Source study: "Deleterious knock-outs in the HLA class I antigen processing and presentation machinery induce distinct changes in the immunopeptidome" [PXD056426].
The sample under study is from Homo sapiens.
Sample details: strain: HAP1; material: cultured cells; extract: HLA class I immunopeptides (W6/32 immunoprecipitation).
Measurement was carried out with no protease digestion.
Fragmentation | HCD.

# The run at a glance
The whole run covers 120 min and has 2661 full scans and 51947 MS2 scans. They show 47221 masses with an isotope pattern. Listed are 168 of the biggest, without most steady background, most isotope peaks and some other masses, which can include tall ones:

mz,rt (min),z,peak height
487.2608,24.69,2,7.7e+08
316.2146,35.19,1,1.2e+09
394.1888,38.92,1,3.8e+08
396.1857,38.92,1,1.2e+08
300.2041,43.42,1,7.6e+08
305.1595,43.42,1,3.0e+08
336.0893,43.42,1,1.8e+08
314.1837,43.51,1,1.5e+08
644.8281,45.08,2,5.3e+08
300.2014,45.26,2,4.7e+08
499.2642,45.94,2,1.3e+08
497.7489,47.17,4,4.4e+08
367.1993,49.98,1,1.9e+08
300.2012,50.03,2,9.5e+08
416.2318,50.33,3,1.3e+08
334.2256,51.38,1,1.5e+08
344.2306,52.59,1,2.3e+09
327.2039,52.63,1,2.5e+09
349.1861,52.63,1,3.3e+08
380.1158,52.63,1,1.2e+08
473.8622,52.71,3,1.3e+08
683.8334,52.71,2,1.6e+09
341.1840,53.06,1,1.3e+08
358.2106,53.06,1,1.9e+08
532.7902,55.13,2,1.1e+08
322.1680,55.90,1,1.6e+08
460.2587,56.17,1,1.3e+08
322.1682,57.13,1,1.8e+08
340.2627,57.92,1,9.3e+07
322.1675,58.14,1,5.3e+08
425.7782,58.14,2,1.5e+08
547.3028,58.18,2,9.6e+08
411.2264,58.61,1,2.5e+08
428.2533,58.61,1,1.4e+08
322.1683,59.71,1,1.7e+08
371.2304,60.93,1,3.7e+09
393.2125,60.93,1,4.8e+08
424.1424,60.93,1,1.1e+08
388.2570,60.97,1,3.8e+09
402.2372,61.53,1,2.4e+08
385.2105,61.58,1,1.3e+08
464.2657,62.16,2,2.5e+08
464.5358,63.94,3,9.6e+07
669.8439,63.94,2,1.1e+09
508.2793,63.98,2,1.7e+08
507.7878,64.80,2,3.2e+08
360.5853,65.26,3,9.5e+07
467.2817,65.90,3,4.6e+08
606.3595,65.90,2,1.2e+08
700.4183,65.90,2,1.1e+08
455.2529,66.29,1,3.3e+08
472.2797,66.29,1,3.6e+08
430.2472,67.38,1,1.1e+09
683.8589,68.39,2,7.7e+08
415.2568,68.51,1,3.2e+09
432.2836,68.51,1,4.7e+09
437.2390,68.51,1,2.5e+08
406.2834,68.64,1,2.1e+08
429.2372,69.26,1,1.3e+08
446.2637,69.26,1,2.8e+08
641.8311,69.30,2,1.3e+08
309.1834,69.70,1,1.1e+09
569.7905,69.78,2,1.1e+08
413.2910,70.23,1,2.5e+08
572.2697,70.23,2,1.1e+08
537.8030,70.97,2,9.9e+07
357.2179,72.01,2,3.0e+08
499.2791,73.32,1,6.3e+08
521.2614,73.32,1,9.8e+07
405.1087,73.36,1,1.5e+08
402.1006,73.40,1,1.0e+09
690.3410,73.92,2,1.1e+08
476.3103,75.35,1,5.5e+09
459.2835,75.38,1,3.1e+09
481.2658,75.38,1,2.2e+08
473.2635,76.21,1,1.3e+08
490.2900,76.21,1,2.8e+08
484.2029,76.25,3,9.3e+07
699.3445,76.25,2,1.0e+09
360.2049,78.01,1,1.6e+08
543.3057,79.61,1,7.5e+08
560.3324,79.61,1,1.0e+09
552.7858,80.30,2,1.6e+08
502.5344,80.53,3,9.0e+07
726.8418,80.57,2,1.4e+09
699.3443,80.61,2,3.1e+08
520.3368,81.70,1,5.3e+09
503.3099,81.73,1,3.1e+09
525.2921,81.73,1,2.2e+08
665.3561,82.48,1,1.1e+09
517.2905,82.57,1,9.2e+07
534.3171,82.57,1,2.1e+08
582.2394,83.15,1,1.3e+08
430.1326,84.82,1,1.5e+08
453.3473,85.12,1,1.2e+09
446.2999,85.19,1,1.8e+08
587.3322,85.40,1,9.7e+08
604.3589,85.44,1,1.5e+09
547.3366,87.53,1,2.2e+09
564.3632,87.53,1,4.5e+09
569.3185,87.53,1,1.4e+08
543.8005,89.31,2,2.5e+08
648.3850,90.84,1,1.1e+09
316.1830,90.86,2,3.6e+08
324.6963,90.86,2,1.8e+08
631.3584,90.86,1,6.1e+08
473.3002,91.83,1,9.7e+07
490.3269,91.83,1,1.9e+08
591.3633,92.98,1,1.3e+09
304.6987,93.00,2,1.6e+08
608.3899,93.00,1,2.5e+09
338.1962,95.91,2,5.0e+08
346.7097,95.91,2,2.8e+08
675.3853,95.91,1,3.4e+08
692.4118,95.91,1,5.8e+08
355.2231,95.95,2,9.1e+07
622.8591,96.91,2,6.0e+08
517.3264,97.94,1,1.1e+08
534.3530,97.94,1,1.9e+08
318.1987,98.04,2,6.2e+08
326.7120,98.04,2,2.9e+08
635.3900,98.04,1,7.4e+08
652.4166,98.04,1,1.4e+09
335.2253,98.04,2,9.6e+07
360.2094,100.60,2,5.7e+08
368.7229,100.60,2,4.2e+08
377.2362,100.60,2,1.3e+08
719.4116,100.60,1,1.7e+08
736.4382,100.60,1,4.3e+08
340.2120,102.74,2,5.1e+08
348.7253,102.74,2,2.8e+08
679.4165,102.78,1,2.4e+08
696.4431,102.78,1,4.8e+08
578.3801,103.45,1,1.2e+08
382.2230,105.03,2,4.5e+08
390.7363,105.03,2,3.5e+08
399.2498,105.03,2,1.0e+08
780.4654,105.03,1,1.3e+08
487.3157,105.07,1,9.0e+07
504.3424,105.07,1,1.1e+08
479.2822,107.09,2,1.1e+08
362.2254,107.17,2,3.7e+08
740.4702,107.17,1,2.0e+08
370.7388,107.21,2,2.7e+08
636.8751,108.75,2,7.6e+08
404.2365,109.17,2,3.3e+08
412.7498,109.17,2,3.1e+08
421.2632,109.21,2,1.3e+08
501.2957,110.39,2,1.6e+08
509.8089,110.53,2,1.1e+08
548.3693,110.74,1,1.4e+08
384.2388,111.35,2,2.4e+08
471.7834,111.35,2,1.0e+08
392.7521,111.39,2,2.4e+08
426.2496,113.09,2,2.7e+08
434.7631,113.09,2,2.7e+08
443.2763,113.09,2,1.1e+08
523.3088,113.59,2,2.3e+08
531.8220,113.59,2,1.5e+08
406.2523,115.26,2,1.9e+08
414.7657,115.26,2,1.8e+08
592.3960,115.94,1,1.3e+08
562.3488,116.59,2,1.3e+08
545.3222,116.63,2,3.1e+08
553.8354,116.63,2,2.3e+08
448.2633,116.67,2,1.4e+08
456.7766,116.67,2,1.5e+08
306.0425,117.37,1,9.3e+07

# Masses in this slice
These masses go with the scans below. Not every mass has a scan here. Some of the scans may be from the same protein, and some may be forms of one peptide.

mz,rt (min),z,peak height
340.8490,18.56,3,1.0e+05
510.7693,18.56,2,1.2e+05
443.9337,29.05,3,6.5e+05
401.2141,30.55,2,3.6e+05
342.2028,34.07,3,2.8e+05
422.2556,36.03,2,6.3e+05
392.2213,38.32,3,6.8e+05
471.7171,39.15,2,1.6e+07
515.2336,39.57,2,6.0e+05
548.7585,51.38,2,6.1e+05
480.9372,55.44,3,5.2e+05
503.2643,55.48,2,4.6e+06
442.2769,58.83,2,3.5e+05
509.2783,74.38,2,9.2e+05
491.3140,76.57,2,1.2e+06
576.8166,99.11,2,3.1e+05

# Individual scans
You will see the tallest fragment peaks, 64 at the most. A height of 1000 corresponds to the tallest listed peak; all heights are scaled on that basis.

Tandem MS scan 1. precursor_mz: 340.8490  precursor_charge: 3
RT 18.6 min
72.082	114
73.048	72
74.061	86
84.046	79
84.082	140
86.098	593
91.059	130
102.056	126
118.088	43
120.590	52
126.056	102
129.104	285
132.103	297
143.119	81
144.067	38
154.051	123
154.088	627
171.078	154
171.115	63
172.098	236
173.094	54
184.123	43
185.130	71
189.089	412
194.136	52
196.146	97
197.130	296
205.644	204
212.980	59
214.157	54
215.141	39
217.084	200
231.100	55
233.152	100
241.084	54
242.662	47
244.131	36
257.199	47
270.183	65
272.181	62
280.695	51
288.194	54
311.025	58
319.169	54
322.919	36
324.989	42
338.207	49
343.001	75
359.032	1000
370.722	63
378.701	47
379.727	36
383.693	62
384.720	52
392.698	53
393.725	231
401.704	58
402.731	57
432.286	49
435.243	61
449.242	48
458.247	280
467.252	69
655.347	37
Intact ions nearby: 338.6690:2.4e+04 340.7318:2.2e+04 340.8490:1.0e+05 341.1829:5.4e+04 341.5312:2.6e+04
Call: SEEDKKATL (0.99)
Peak labels:
| m/z | ion |
|---|---|
| 74.061 | Imm-T |
| 84.046 | Imm-E-H2O |
| 84.082 | Imm-K-NH3 |
| 86.098 | Imm-L/I |
| 102.056 | Imm-E |
| 132.103 | y1 |
| 189.089 | a2 |
| 215.141 | y2-H2O |
| 217.084 | b2 |
| 233.152 | y2 |
| 272.181 | y5-NH3 2+ |
| 280.695 | y5 2+ |
| 338.207 | y6 2+ |
| 393.725 | y7-H2O 2+ |
| 402.731 | y7 2+ |
| 432.286 | y4 |
| 458.247 | y8-H2O 2+ |
| 467.252 | y8 2+ |

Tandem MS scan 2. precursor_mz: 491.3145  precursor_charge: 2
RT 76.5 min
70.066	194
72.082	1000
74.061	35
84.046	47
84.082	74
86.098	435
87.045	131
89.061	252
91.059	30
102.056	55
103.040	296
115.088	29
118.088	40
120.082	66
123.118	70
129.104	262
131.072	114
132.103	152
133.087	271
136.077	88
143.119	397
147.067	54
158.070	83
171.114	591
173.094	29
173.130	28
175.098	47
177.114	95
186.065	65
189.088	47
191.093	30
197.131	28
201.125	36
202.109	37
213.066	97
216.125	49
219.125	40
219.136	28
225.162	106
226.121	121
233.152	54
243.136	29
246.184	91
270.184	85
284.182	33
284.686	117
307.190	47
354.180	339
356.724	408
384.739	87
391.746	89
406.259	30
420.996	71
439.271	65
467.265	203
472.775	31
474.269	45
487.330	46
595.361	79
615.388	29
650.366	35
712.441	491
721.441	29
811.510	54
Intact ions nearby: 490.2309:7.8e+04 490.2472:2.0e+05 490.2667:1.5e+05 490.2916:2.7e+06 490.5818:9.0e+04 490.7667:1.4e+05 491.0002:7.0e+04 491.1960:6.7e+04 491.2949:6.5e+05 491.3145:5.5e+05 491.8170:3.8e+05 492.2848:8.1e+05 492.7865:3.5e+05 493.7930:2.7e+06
Call: GLVPQQIKV (0.99)
Peak labels:
| m/z | ion |
|---|---|
| 70.066 | Imm-P |
| 72.082 | Imm-V |
| 84.046 | Imm-Q-NH3 |
| 84.082 | Imm-K-NH3 |
| 86.098 | Imm-L/I |
| 118.088 | y1 |
| 143.119 | a2 |
| 171.114 | b2 |
| 197.131 | int VP |
| 226.121 | int PQ |
| 246.184 | y2 |
| 270.184 | b3 |
| 354.180 | int PQQ |
| 356.724 | y6 2+ |
| 406.259 | y7 2+ |
| 467.265 | int PQQI |
| 487.330 | y4 |
| 595.361 | int PQQIK |
| 615.388 | y5 |
| 712.441 | y6 |
| 811.510 | y7 |

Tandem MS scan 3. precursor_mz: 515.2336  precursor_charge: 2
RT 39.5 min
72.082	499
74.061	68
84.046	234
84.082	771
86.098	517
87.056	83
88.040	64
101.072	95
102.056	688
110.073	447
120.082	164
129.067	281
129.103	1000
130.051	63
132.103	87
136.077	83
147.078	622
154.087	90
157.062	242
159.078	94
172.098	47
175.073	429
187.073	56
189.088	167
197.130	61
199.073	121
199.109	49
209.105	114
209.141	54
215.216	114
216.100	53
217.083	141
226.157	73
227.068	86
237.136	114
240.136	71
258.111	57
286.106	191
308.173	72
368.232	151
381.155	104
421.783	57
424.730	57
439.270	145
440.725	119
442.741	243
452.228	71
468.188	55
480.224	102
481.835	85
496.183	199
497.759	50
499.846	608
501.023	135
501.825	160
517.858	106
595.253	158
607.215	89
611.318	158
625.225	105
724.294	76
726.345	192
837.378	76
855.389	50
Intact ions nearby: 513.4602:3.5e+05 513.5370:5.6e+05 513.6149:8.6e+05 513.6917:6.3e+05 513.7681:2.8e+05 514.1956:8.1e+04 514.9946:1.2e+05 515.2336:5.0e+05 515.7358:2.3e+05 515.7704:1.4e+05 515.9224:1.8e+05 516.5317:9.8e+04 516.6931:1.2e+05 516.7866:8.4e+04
Call: SSEDGDAHVL (0.99)
Peak labels:
| m/z | ion |
|---|---|
| 72.082 | Imm-V |
| 84.046 | Imm-E-H2O |
| 86.098 | Imm-L/I |
| 88.040 | Imm-D |
| 102.056 | Imm-E |
| 110.073 | Imm-H |
| 132.103 | y1 |
| 147.078 | a2 |
| 157.062 | b2-H2O |
| 175.073 | b2 |
| 286.106 | b3-H2O |
| 308.173 | int AHV |
| 368.232 | y3 |
| 381.155 | int GDAH |
| 439.270 | y4 |
| 611.318 | y6 |
| 726.345 | y7 |
| 837.378 | y8-H2O |
| 855.389 | y8 |

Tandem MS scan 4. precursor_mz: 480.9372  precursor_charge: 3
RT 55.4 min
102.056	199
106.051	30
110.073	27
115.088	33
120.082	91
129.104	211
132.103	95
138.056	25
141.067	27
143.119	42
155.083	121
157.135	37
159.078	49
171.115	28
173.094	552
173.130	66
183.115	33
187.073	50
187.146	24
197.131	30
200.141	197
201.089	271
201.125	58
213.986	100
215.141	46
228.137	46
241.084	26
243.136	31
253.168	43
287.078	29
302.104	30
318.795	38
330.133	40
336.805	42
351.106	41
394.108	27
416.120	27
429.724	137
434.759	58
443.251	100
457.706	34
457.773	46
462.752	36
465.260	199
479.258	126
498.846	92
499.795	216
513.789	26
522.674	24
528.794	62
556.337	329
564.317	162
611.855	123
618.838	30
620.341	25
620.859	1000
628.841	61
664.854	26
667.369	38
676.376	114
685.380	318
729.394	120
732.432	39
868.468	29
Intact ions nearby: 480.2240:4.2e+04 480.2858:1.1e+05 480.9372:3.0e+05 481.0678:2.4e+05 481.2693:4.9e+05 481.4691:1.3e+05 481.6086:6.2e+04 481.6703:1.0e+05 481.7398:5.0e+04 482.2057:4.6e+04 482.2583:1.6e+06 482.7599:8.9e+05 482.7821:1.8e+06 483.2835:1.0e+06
Call: AEELIRPERNTL (0.99)
Peak labels:
| m/z | ion |
|---|---|
| 102.056 | Imm-E |
| 132.103 | y1 |
| 173.094 | a2 |
| 201.089 | b2 |
| 215.141 | y2-H2O |
| 243.136 | int EL |
| 330.133 | b3 |
| 443.251 | y7 2+ |
| 499.795 | y8 2+ |
| 556.337 | y9 2+ |
| 611.855 | y10-H2O 2+ |
| 620.859 | y10 2+ |
| 676.376 | y11-H2O 2+ |
| 685.380 | y11 2+ |
| 729.394 | y6 |
| 868.468 | y7-NH3 |

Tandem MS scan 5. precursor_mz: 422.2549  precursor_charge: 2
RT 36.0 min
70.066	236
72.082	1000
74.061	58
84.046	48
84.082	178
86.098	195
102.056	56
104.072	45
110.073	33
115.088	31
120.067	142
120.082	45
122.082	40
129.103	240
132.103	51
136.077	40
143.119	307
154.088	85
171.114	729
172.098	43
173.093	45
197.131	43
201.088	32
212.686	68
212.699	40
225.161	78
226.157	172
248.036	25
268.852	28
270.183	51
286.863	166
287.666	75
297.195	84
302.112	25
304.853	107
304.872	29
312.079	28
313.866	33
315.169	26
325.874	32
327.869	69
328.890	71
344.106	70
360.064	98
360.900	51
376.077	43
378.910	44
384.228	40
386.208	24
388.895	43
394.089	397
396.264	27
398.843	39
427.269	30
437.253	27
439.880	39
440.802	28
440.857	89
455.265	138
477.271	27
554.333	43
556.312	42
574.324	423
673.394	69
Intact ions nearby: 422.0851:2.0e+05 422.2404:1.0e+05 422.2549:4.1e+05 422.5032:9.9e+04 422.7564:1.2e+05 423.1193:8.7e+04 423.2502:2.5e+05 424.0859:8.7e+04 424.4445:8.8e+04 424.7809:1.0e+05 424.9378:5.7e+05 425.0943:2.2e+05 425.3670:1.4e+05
Call: VAVPKASAT (0.99)
Peak labels:
| m/z | ion |
|---|---|
| 70.066 | Imm-P |
| 72.082 | Imm-V |
| 74.061 | Imm-T |
| 84.082 | Imm-K-NH3 |
| 102.056 | y1-H2O |
| 120.067 | y1 |
| 143.119 | a2 |
| 171.114 | b2 |
| 173.093 | y2-H2O |
| 197.131 | int VP |
| 226.157 | int PK |
| 270.183 | b3 |
| 287.666 | y6 2+ |
| 297.195 | int PKA |
| 384.228 | int PKAS |
| 396.264 | int AVPK |
| 455.265 | int PKASA |
| 477.271 | y5 |
| 556.312 | y6-H2O |
| 574.324 | y6 |
| 673.394 | y7 |

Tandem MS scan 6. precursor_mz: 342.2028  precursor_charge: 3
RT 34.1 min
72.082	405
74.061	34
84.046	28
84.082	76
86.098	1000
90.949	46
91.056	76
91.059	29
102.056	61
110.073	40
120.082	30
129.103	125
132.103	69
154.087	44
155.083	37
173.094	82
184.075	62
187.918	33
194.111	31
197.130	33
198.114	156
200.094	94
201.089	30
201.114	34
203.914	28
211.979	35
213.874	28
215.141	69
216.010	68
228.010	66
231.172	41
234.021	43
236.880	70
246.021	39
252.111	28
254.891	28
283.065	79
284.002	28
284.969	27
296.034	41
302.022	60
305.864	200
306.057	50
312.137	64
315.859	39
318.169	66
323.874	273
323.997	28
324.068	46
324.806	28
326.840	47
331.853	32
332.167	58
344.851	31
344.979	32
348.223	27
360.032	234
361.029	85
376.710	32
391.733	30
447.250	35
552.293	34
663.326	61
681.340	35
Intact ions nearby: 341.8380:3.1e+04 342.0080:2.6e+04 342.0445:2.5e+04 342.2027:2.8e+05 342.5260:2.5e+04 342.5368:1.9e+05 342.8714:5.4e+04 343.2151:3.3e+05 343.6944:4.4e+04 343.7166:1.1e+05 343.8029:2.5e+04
Call: IEATKNHVL (0.55); alternatively TVWFFIVL (0.05)
Peak labels, assuming the first:
| m/z | ion |
|---|---|
| 72.082 | Imm-V |
| 74.061 | Imm-T |
| 84.046 | Imm-E-H2O |
| 84.082 | Imm-K-NH3 |
| 86.098 | Imm-L/I |
| 102.056 | Imm-E |
| 110.073 | Imm-H |
| 132.103 | y1 |
| 215.141 | a2 |
| 231.172 | y2 |
| 391.733 | y7 2+ |
| 447.250 | b8 2+ |

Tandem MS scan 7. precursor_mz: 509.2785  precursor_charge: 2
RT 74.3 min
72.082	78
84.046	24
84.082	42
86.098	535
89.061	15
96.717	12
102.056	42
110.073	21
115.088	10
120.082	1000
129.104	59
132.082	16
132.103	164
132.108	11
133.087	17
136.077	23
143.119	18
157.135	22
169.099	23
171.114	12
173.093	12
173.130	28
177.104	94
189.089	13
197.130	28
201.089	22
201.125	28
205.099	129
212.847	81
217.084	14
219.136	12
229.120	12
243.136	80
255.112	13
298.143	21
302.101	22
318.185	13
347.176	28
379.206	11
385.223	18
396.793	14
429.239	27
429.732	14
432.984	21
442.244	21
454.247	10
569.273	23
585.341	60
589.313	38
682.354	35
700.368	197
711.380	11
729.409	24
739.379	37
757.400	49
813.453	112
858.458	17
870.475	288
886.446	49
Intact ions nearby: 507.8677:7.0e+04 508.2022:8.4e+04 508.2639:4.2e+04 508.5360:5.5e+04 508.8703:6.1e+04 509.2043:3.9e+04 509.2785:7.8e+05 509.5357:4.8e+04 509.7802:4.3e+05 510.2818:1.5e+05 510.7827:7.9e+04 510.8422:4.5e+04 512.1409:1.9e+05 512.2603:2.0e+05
Call: FGIDRPAEL (0.99)
Peak labels:
| m/z | ion |
|---|---|
| 84.046 | Imm-E-H2O |
| 86.098 | Imm-L/I |
| 102.056 | Imm-E |
| 120.082 | Imm-F |
| 132.103 | y1 |
| 143.119 | int GI-CO |
| 169.099 | int PA |
| 171.114 | int GI |
| 173.093 | int AE-CO |
| 177.104 | a2 |
| 201.089 | int AE |
| 201.125 | int ID-CO |
| 205.099 | b2 |
| 229.120 | int ID |
| 243.136 | y2-H2O |
| 298.143 | int PAE |
| 318.185 | b3 |
| 379.206 | b7 2+ |
| 385.223 | int IDR |
| 429.239 | y4 |
| 442.244 | int GIDR |
| 454.247 | int RPAE |
| 585.341 | y5 |
| 589.313 | b5 |
| 682.354 | y6-H2O |
| 700.368 | y6 |
| 729.409 | a7 |
| 757.400 | b7 |
| 813.453 | y7 |
| 858.458 | a8 |
| 870.475 | y8 |
| 886.446 | b8 |

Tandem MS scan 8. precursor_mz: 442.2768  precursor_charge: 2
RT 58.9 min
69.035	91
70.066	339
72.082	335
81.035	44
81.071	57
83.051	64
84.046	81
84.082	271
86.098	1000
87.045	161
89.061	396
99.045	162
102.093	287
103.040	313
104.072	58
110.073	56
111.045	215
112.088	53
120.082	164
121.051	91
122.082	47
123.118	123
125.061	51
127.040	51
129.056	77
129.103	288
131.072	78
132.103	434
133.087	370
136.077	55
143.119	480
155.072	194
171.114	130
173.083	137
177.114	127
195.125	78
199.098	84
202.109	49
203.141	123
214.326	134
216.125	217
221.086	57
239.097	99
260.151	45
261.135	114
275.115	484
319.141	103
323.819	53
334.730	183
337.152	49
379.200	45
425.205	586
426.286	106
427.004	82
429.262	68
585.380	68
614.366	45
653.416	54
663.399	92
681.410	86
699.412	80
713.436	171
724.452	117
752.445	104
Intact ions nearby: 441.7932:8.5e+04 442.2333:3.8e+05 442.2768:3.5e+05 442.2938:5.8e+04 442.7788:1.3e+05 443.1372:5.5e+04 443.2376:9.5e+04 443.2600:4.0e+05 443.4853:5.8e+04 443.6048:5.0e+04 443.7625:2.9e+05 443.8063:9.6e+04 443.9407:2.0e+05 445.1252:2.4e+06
Call: GLVRPGTAL (0.85)
Peak labels:
| m/z | ion |
|---|---|
| 70.066 | Imm-P |
| 72.082 | Imm-V |
| 86.098 | Imm-L/I |
| 112.088 | Imm-R-NH3 |
| 132.103 | y1 |
| 143.119 | a2 |
| 171.114 | b2 |
| 203.141 | y2 |
| 426.286 | b4 |
| 614.366 | y6 |
| 653.416 | a7 |
| 663.399 | b7-H2O |
| 681.410 | b7 |
| 713.436 | y7 |
| 724.452 | a8 |
| 752.445 | b8 |

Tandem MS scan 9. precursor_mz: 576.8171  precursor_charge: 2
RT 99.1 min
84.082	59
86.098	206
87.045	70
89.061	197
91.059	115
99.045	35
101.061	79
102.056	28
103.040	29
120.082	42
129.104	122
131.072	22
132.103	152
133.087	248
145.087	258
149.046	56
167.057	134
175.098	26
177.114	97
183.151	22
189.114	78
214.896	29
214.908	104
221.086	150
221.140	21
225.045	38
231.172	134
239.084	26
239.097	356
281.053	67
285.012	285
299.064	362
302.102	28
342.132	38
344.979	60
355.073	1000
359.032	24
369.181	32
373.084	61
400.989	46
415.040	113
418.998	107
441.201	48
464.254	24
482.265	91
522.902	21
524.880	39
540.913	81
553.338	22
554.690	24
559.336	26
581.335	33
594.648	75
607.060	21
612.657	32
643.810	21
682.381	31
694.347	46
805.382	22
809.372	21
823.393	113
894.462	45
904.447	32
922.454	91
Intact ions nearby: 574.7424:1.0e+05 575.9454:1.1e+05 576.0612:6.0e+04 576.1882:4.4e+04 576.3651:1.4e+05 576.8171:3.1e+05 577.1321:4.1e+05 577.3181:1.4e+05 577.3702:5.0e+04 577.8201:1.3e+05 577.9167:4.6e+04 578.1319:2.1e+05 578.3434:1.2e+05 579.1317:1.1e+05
Call: [-17.0265]-QEKLPDEVVL (0.99)
Peak labels:
| m/z | ion |
|---|---|
| 84.082 | Imm-K-NH3 |
| 86.098 | Imm-L/I |
| 102.056 | Imm-E |
| 132.103 | y1 |
| 231.172 | y2 |
| 369.181 | b3 |
| 464.254 | b4-H2O |
| 482.265 | b4 |
| 694.347 | b6 |
| 805.382 | b7-H2O |
| 823.393 | b7 |
| 894.462 | a8 |
| 904.447 | b8-H2O |
| 922.454 | b8 |

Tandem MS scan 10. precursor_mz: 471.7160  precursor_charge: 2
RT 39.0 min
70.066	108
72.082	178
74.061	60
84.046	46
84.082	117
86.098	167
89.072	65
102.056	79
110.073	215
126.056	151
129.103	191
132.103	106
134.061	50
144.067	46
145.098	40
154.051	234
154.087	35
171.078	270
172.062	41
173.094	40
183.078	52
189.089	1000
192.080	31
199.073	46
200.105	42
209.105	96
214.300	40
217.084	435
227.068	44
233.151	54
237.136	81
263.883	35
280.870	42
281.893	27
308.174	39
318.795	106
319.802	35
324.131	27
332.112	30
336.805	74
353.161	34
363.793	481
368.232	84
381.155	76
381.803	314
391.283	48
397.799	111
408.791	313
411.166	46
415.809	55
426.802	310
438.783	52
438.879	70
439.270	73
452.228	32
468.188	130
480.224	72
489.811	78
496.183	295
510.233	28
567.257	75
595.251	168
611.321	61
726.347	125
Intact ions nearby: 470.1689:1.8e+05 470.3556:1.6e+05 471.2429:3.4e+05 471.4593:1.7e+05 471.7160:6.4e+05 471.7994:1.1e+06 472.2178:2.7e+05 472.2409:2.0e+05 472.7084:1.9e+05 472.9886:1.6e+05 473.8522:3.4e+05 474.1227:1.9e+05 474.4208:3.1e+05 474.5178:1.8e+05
Relative to scan 3, this peptide measures about 87.04 Da lighter. Recurring here: scan 3's y1, y3, y4, y6 and y7.
Call: SEDGDAHVL (0.99)
Peak labels:
| m/z | ion |
|---|---|
| 72.082 | Imm-V |
| 84.046 | Imm-E-H2O |
| 86.098 | Imm-L/I |
| 102.056 | Imm-E |
| 110.073 | Imm-H |
| 132.103 | y1 |
| 189.089 | a2 |
| 199.073 | b2-H2O |
| 217.084 | b2 |
| 308.174 | int AHV |
| 324.131 | int DAH |
| 332.112 | b3 |
| 368.232 | y3 |
| 381.155 | int GDAH |
| 439.270 | y4 |
| 611.321 | y6 |
| 726.347 | y7 |

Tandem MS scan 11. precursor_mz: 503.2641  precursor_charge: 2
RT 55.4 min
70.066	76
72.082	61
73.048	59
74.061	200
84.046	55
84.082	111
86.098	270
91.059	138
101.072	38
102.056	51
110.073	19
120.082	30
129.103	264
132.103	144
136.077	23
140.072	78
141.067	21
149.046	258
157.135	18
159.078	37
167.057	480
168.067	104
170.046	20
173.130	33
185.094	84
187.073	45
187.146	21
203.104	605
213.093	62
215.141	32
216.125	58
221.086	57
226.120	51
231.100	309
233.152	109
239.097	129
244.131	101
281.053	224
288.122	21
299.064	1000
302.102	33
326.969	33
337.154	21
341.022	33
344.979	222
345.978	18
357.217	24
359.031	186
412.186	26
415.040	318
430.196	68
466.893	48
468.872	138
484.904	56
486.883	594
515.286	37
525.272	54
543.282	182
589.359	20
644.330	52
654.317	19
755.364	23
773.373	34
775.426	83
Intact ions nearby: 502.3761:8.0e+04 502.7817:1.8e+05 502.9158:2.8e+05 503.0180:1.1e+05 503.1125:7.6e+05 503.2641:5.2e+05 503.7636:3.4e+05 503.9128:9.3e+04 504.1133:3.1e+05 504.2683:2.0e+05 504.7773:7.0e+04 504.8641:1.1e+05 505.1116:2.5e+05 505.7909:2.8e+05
Call: TEGEDKITL (0.99)
Peak labels:
| m/z | ion |
|---|---|
| 74.061 | a1 |
| 84.046 | Imm-E-H2O |
| 84.082 | Imm-K-NH3 |
| 86.098 | Imm-L/I |
| 102.056 | Imm-E |
| 132.103 | y1 |
| 203.104 | a2 |
| 215.141 | y2-H2O |
| 231.100 | b2 |
| 233.152 | y2 |
| 288.122 | b3 |
| 302.102 | int GED |
| 357.217 | int DKI |
| 430.196 | int GEDK |
| 589.359 | y5 |
| 755.364 | b7-H2O |
| 773.373 | b7 |
| 775.426 | y7 |

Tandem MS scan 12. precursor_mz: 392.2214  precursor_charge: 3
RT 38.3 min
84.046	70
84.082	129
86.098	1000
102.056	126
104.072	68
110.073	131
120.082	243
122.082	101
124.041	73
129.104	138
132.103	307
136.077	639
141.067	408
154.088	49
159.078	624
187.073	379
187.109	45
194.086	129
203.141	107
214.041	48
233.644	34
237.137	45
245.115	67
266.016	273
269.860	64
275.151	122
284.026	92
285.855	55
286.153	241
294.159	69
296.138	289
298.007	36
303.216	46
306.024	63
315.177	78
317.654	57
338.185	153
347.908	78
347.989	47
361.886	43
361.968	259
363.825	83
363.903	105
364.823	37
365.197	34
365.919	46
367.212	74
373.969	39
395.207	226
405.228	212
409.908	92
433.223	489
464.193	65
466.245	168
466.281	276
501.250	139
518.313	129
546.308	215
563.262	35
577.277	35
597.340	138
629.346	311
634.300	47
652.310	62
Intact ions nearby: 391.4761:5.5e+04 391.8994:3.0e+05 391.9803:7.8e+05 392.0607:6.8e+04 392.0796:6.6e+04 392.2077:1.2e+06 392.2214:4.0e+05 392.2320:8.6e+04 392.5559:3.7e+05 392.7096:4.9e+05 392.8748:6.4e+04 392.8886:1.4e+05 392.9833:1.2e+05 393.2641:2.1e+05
Call: REFLYYRK (0.99)
Peak labels:
| m/z | ion |
|---|---|
| 84.046 | Imm-E-H2O |
| 84.082 | Imm-K-NH3 |
| 86.098 | Imm-L/I |
| 102.056 | Imm-E |
| 120.082 | Imm-F |
| 129.104 | y1-H2O |
| 136.077 | Imm-Y |
| 233.644 | y3 2+ |
| 286.153 | b2 |
| 303.216 | y2 |
| 315.177 | y4 2+ |
| 405.228 | a3 |
| 433.223 | b3 |
| 466.281 | y3 |
| 518.313 | a4 |
| 546.308 | b4 |
| 629.346 | y4 |

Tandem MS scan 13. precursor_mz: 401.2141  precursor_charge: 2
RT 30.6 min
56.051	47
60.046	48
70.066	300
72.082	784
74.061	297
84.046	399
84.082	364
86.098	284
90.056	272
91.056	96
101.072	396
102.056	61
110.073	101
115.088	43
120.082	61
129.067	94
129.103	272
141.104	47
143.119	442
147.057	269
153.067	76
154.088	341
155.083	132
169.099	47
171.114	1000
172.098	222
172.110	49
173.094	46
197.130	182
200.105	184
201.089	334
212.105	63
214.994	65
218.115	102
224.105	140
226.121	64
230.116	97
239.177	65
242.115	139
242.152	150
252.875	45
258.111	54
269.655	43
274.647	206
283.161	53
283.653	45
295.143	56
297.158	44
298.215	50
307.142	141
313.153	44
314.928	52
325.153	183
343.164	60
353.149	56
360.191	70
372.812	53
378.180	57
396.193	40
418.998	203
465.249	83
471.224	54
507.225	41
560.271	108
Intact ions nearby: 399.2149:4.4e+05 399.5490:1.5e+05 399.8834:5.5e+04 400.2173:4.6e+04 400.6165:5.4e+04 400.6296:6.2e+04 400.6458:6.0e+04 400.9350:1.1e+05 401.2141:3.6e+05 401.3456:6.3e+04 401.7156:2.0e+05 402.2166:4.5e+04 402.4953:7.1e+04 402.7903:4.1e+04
Call: VAAPGSTQA (0.99)
Peak labels:
| m/z | ion |
|---|---|
| 60.046 | Imm-S |
| 70.066 | Imm-P |
| 72.082 | Imm-V |
| 74.061 | Imm-T |
| 84.046 | Imm-Q-NH3 |
| 90.056 | y1 |
| 101.072 | Imm-Q |
| 143.119 | a2 |
| 171.114 | b2 |
| 200.105 | y2-H2O |
| 201.089 | y2-NH3 |
| 218.115 | y2 |
| 224.105 | int PGS-H2O |
| 226.121 | int APG |
| 242.115 | int PGS |
| 242.152 | b3 |
| 297.158 | int AAPG |
| 313.153 | int APGS |
| 343.164 | int PGST |
| 465.249 | b6-H2O |
| 471.224 | int PGSTQ |
| 560.271 | y6 |

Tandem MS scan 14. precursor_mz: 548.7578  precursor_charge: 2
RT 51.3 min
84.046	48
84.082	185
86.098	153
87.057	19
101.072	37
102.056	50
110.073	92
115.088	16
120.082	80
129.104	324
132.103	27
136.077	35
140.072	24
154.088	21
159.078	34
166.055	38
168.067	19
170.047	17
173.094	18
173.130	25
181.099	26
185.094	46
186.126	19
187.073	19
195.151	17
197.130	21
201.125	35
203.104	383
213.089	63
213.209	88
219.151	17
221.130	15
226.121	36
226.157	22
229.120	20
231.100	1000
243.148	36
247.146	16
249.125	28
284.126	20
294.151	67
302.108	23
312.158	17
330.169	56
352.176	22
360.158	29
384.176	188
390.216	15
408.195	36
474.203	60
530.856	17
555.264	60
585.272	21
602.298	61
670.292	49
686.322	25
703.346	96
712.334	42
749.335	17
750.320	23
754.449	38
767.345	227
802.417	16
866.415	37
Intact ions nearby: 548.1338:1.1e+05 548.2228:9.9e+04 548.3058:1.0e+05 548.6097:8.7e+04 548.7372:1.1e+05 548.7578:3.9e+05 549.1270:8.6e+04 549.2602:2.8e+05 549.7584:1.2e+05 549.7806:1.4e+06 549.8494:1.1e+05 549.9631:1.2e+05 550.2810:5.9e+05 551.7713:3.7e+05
Call: TEVPDFNKM[+15.9949] (0.99)
Peak labels:
| m/z | ion |
|---|---|
| 84.046 | Imm-E-H2O |
| 84.082 | Imm-K-NH3 |
| 87.057 | Imm-N |
| 102.056 | Imm-E |
| 120.082 | Imm-F |
| 166.055 | y1 |
| 197.130 | int VP |
| 201.125 | int EV-CO |
| 203.104 | a2 |
| 213.089 | b2-H2O |
| 229.120 | int EV |
| 231.100 | b2 |
| 243.148 | int NK |
| 294.151 | y2 |
| 312.158 | b3-H2O |
| 330.169 | b3 |
| 352.176 | y6-CH4SO 2+ |
| 360.158 | int PDF |
| 384.176 | y6 2+ |
| 390.216 | int FNK |
| 408.195 | y3 |
| 474.203 | int PDFN |
| 555.264 | y4 |
| 602.298 | int PDFNK |
| 670.292 | y5 |
| 703.346 | y6-CH4SO |
| 749.335 | y6-H2O |
| 750.320 | y6-NH3 |
| 767.345 | y6 |
| 802.417 | y7-CH4SO |
| 866.415 | y7 |

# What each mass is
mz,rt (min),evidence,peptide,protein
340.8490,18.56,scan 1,SEEDKKATL,CACHD1
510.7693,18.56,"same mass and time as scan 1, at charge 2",SEEDKKATL,CACHD1
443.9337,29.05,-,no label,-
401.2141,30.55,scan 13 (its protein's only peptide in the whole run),VAAPGSTQA,IGF2R (rests on one peptide)
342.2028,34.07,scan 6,IEATKNHVL (uncertain),"MRPL37, if the peptide is right"
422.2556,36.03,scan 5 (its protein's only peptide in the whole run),VAVPKASAT,TMEM44 (rests on one peptide)
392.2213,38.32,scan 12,REFLYYRK,SUGP1
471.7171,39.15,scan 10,SEDGDAHVL,PELP1
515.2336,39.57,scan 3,SSEDGDAHVL,PELP1
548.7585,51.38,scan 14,TEVPDFNKM[+15.9949],TXNL4A
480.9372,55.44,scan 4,AEELIRPERNTL,MCM6
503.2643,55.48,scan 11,TEGEDKITL,HDLBP
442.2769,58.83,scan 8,GLVRPGTAL,-
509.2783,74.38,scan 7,FGIDRPAEL,SUGP1
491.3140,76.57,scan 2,GLVPQQIKV,HDLBP
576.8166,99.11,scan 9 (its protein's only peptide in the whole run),[-17.0265]-QEKLPDEVVL,FBXO11 (rests on one peptide)

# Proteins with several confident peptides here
- Scans 2 and 11: 2 peptides of Vigilin (HDLBP, Q00341). These scans cover residues 18-26 and 402-410 of its 1268 residues.
- Scans 3 and 10: 2 peptides of Proline-, glutamic acid- and leucine-rich protein 1 (PELP1, Q8IZL8). These scans cover residues 299-308 of its 1130 residues.
- Scans 7 and 12: 2 peptides of SURP and G-patch domain-containing protein 1 (SUGP1, Q8IWZ8). These scans cover residues 229-236 and 604-612 of its 645 residues.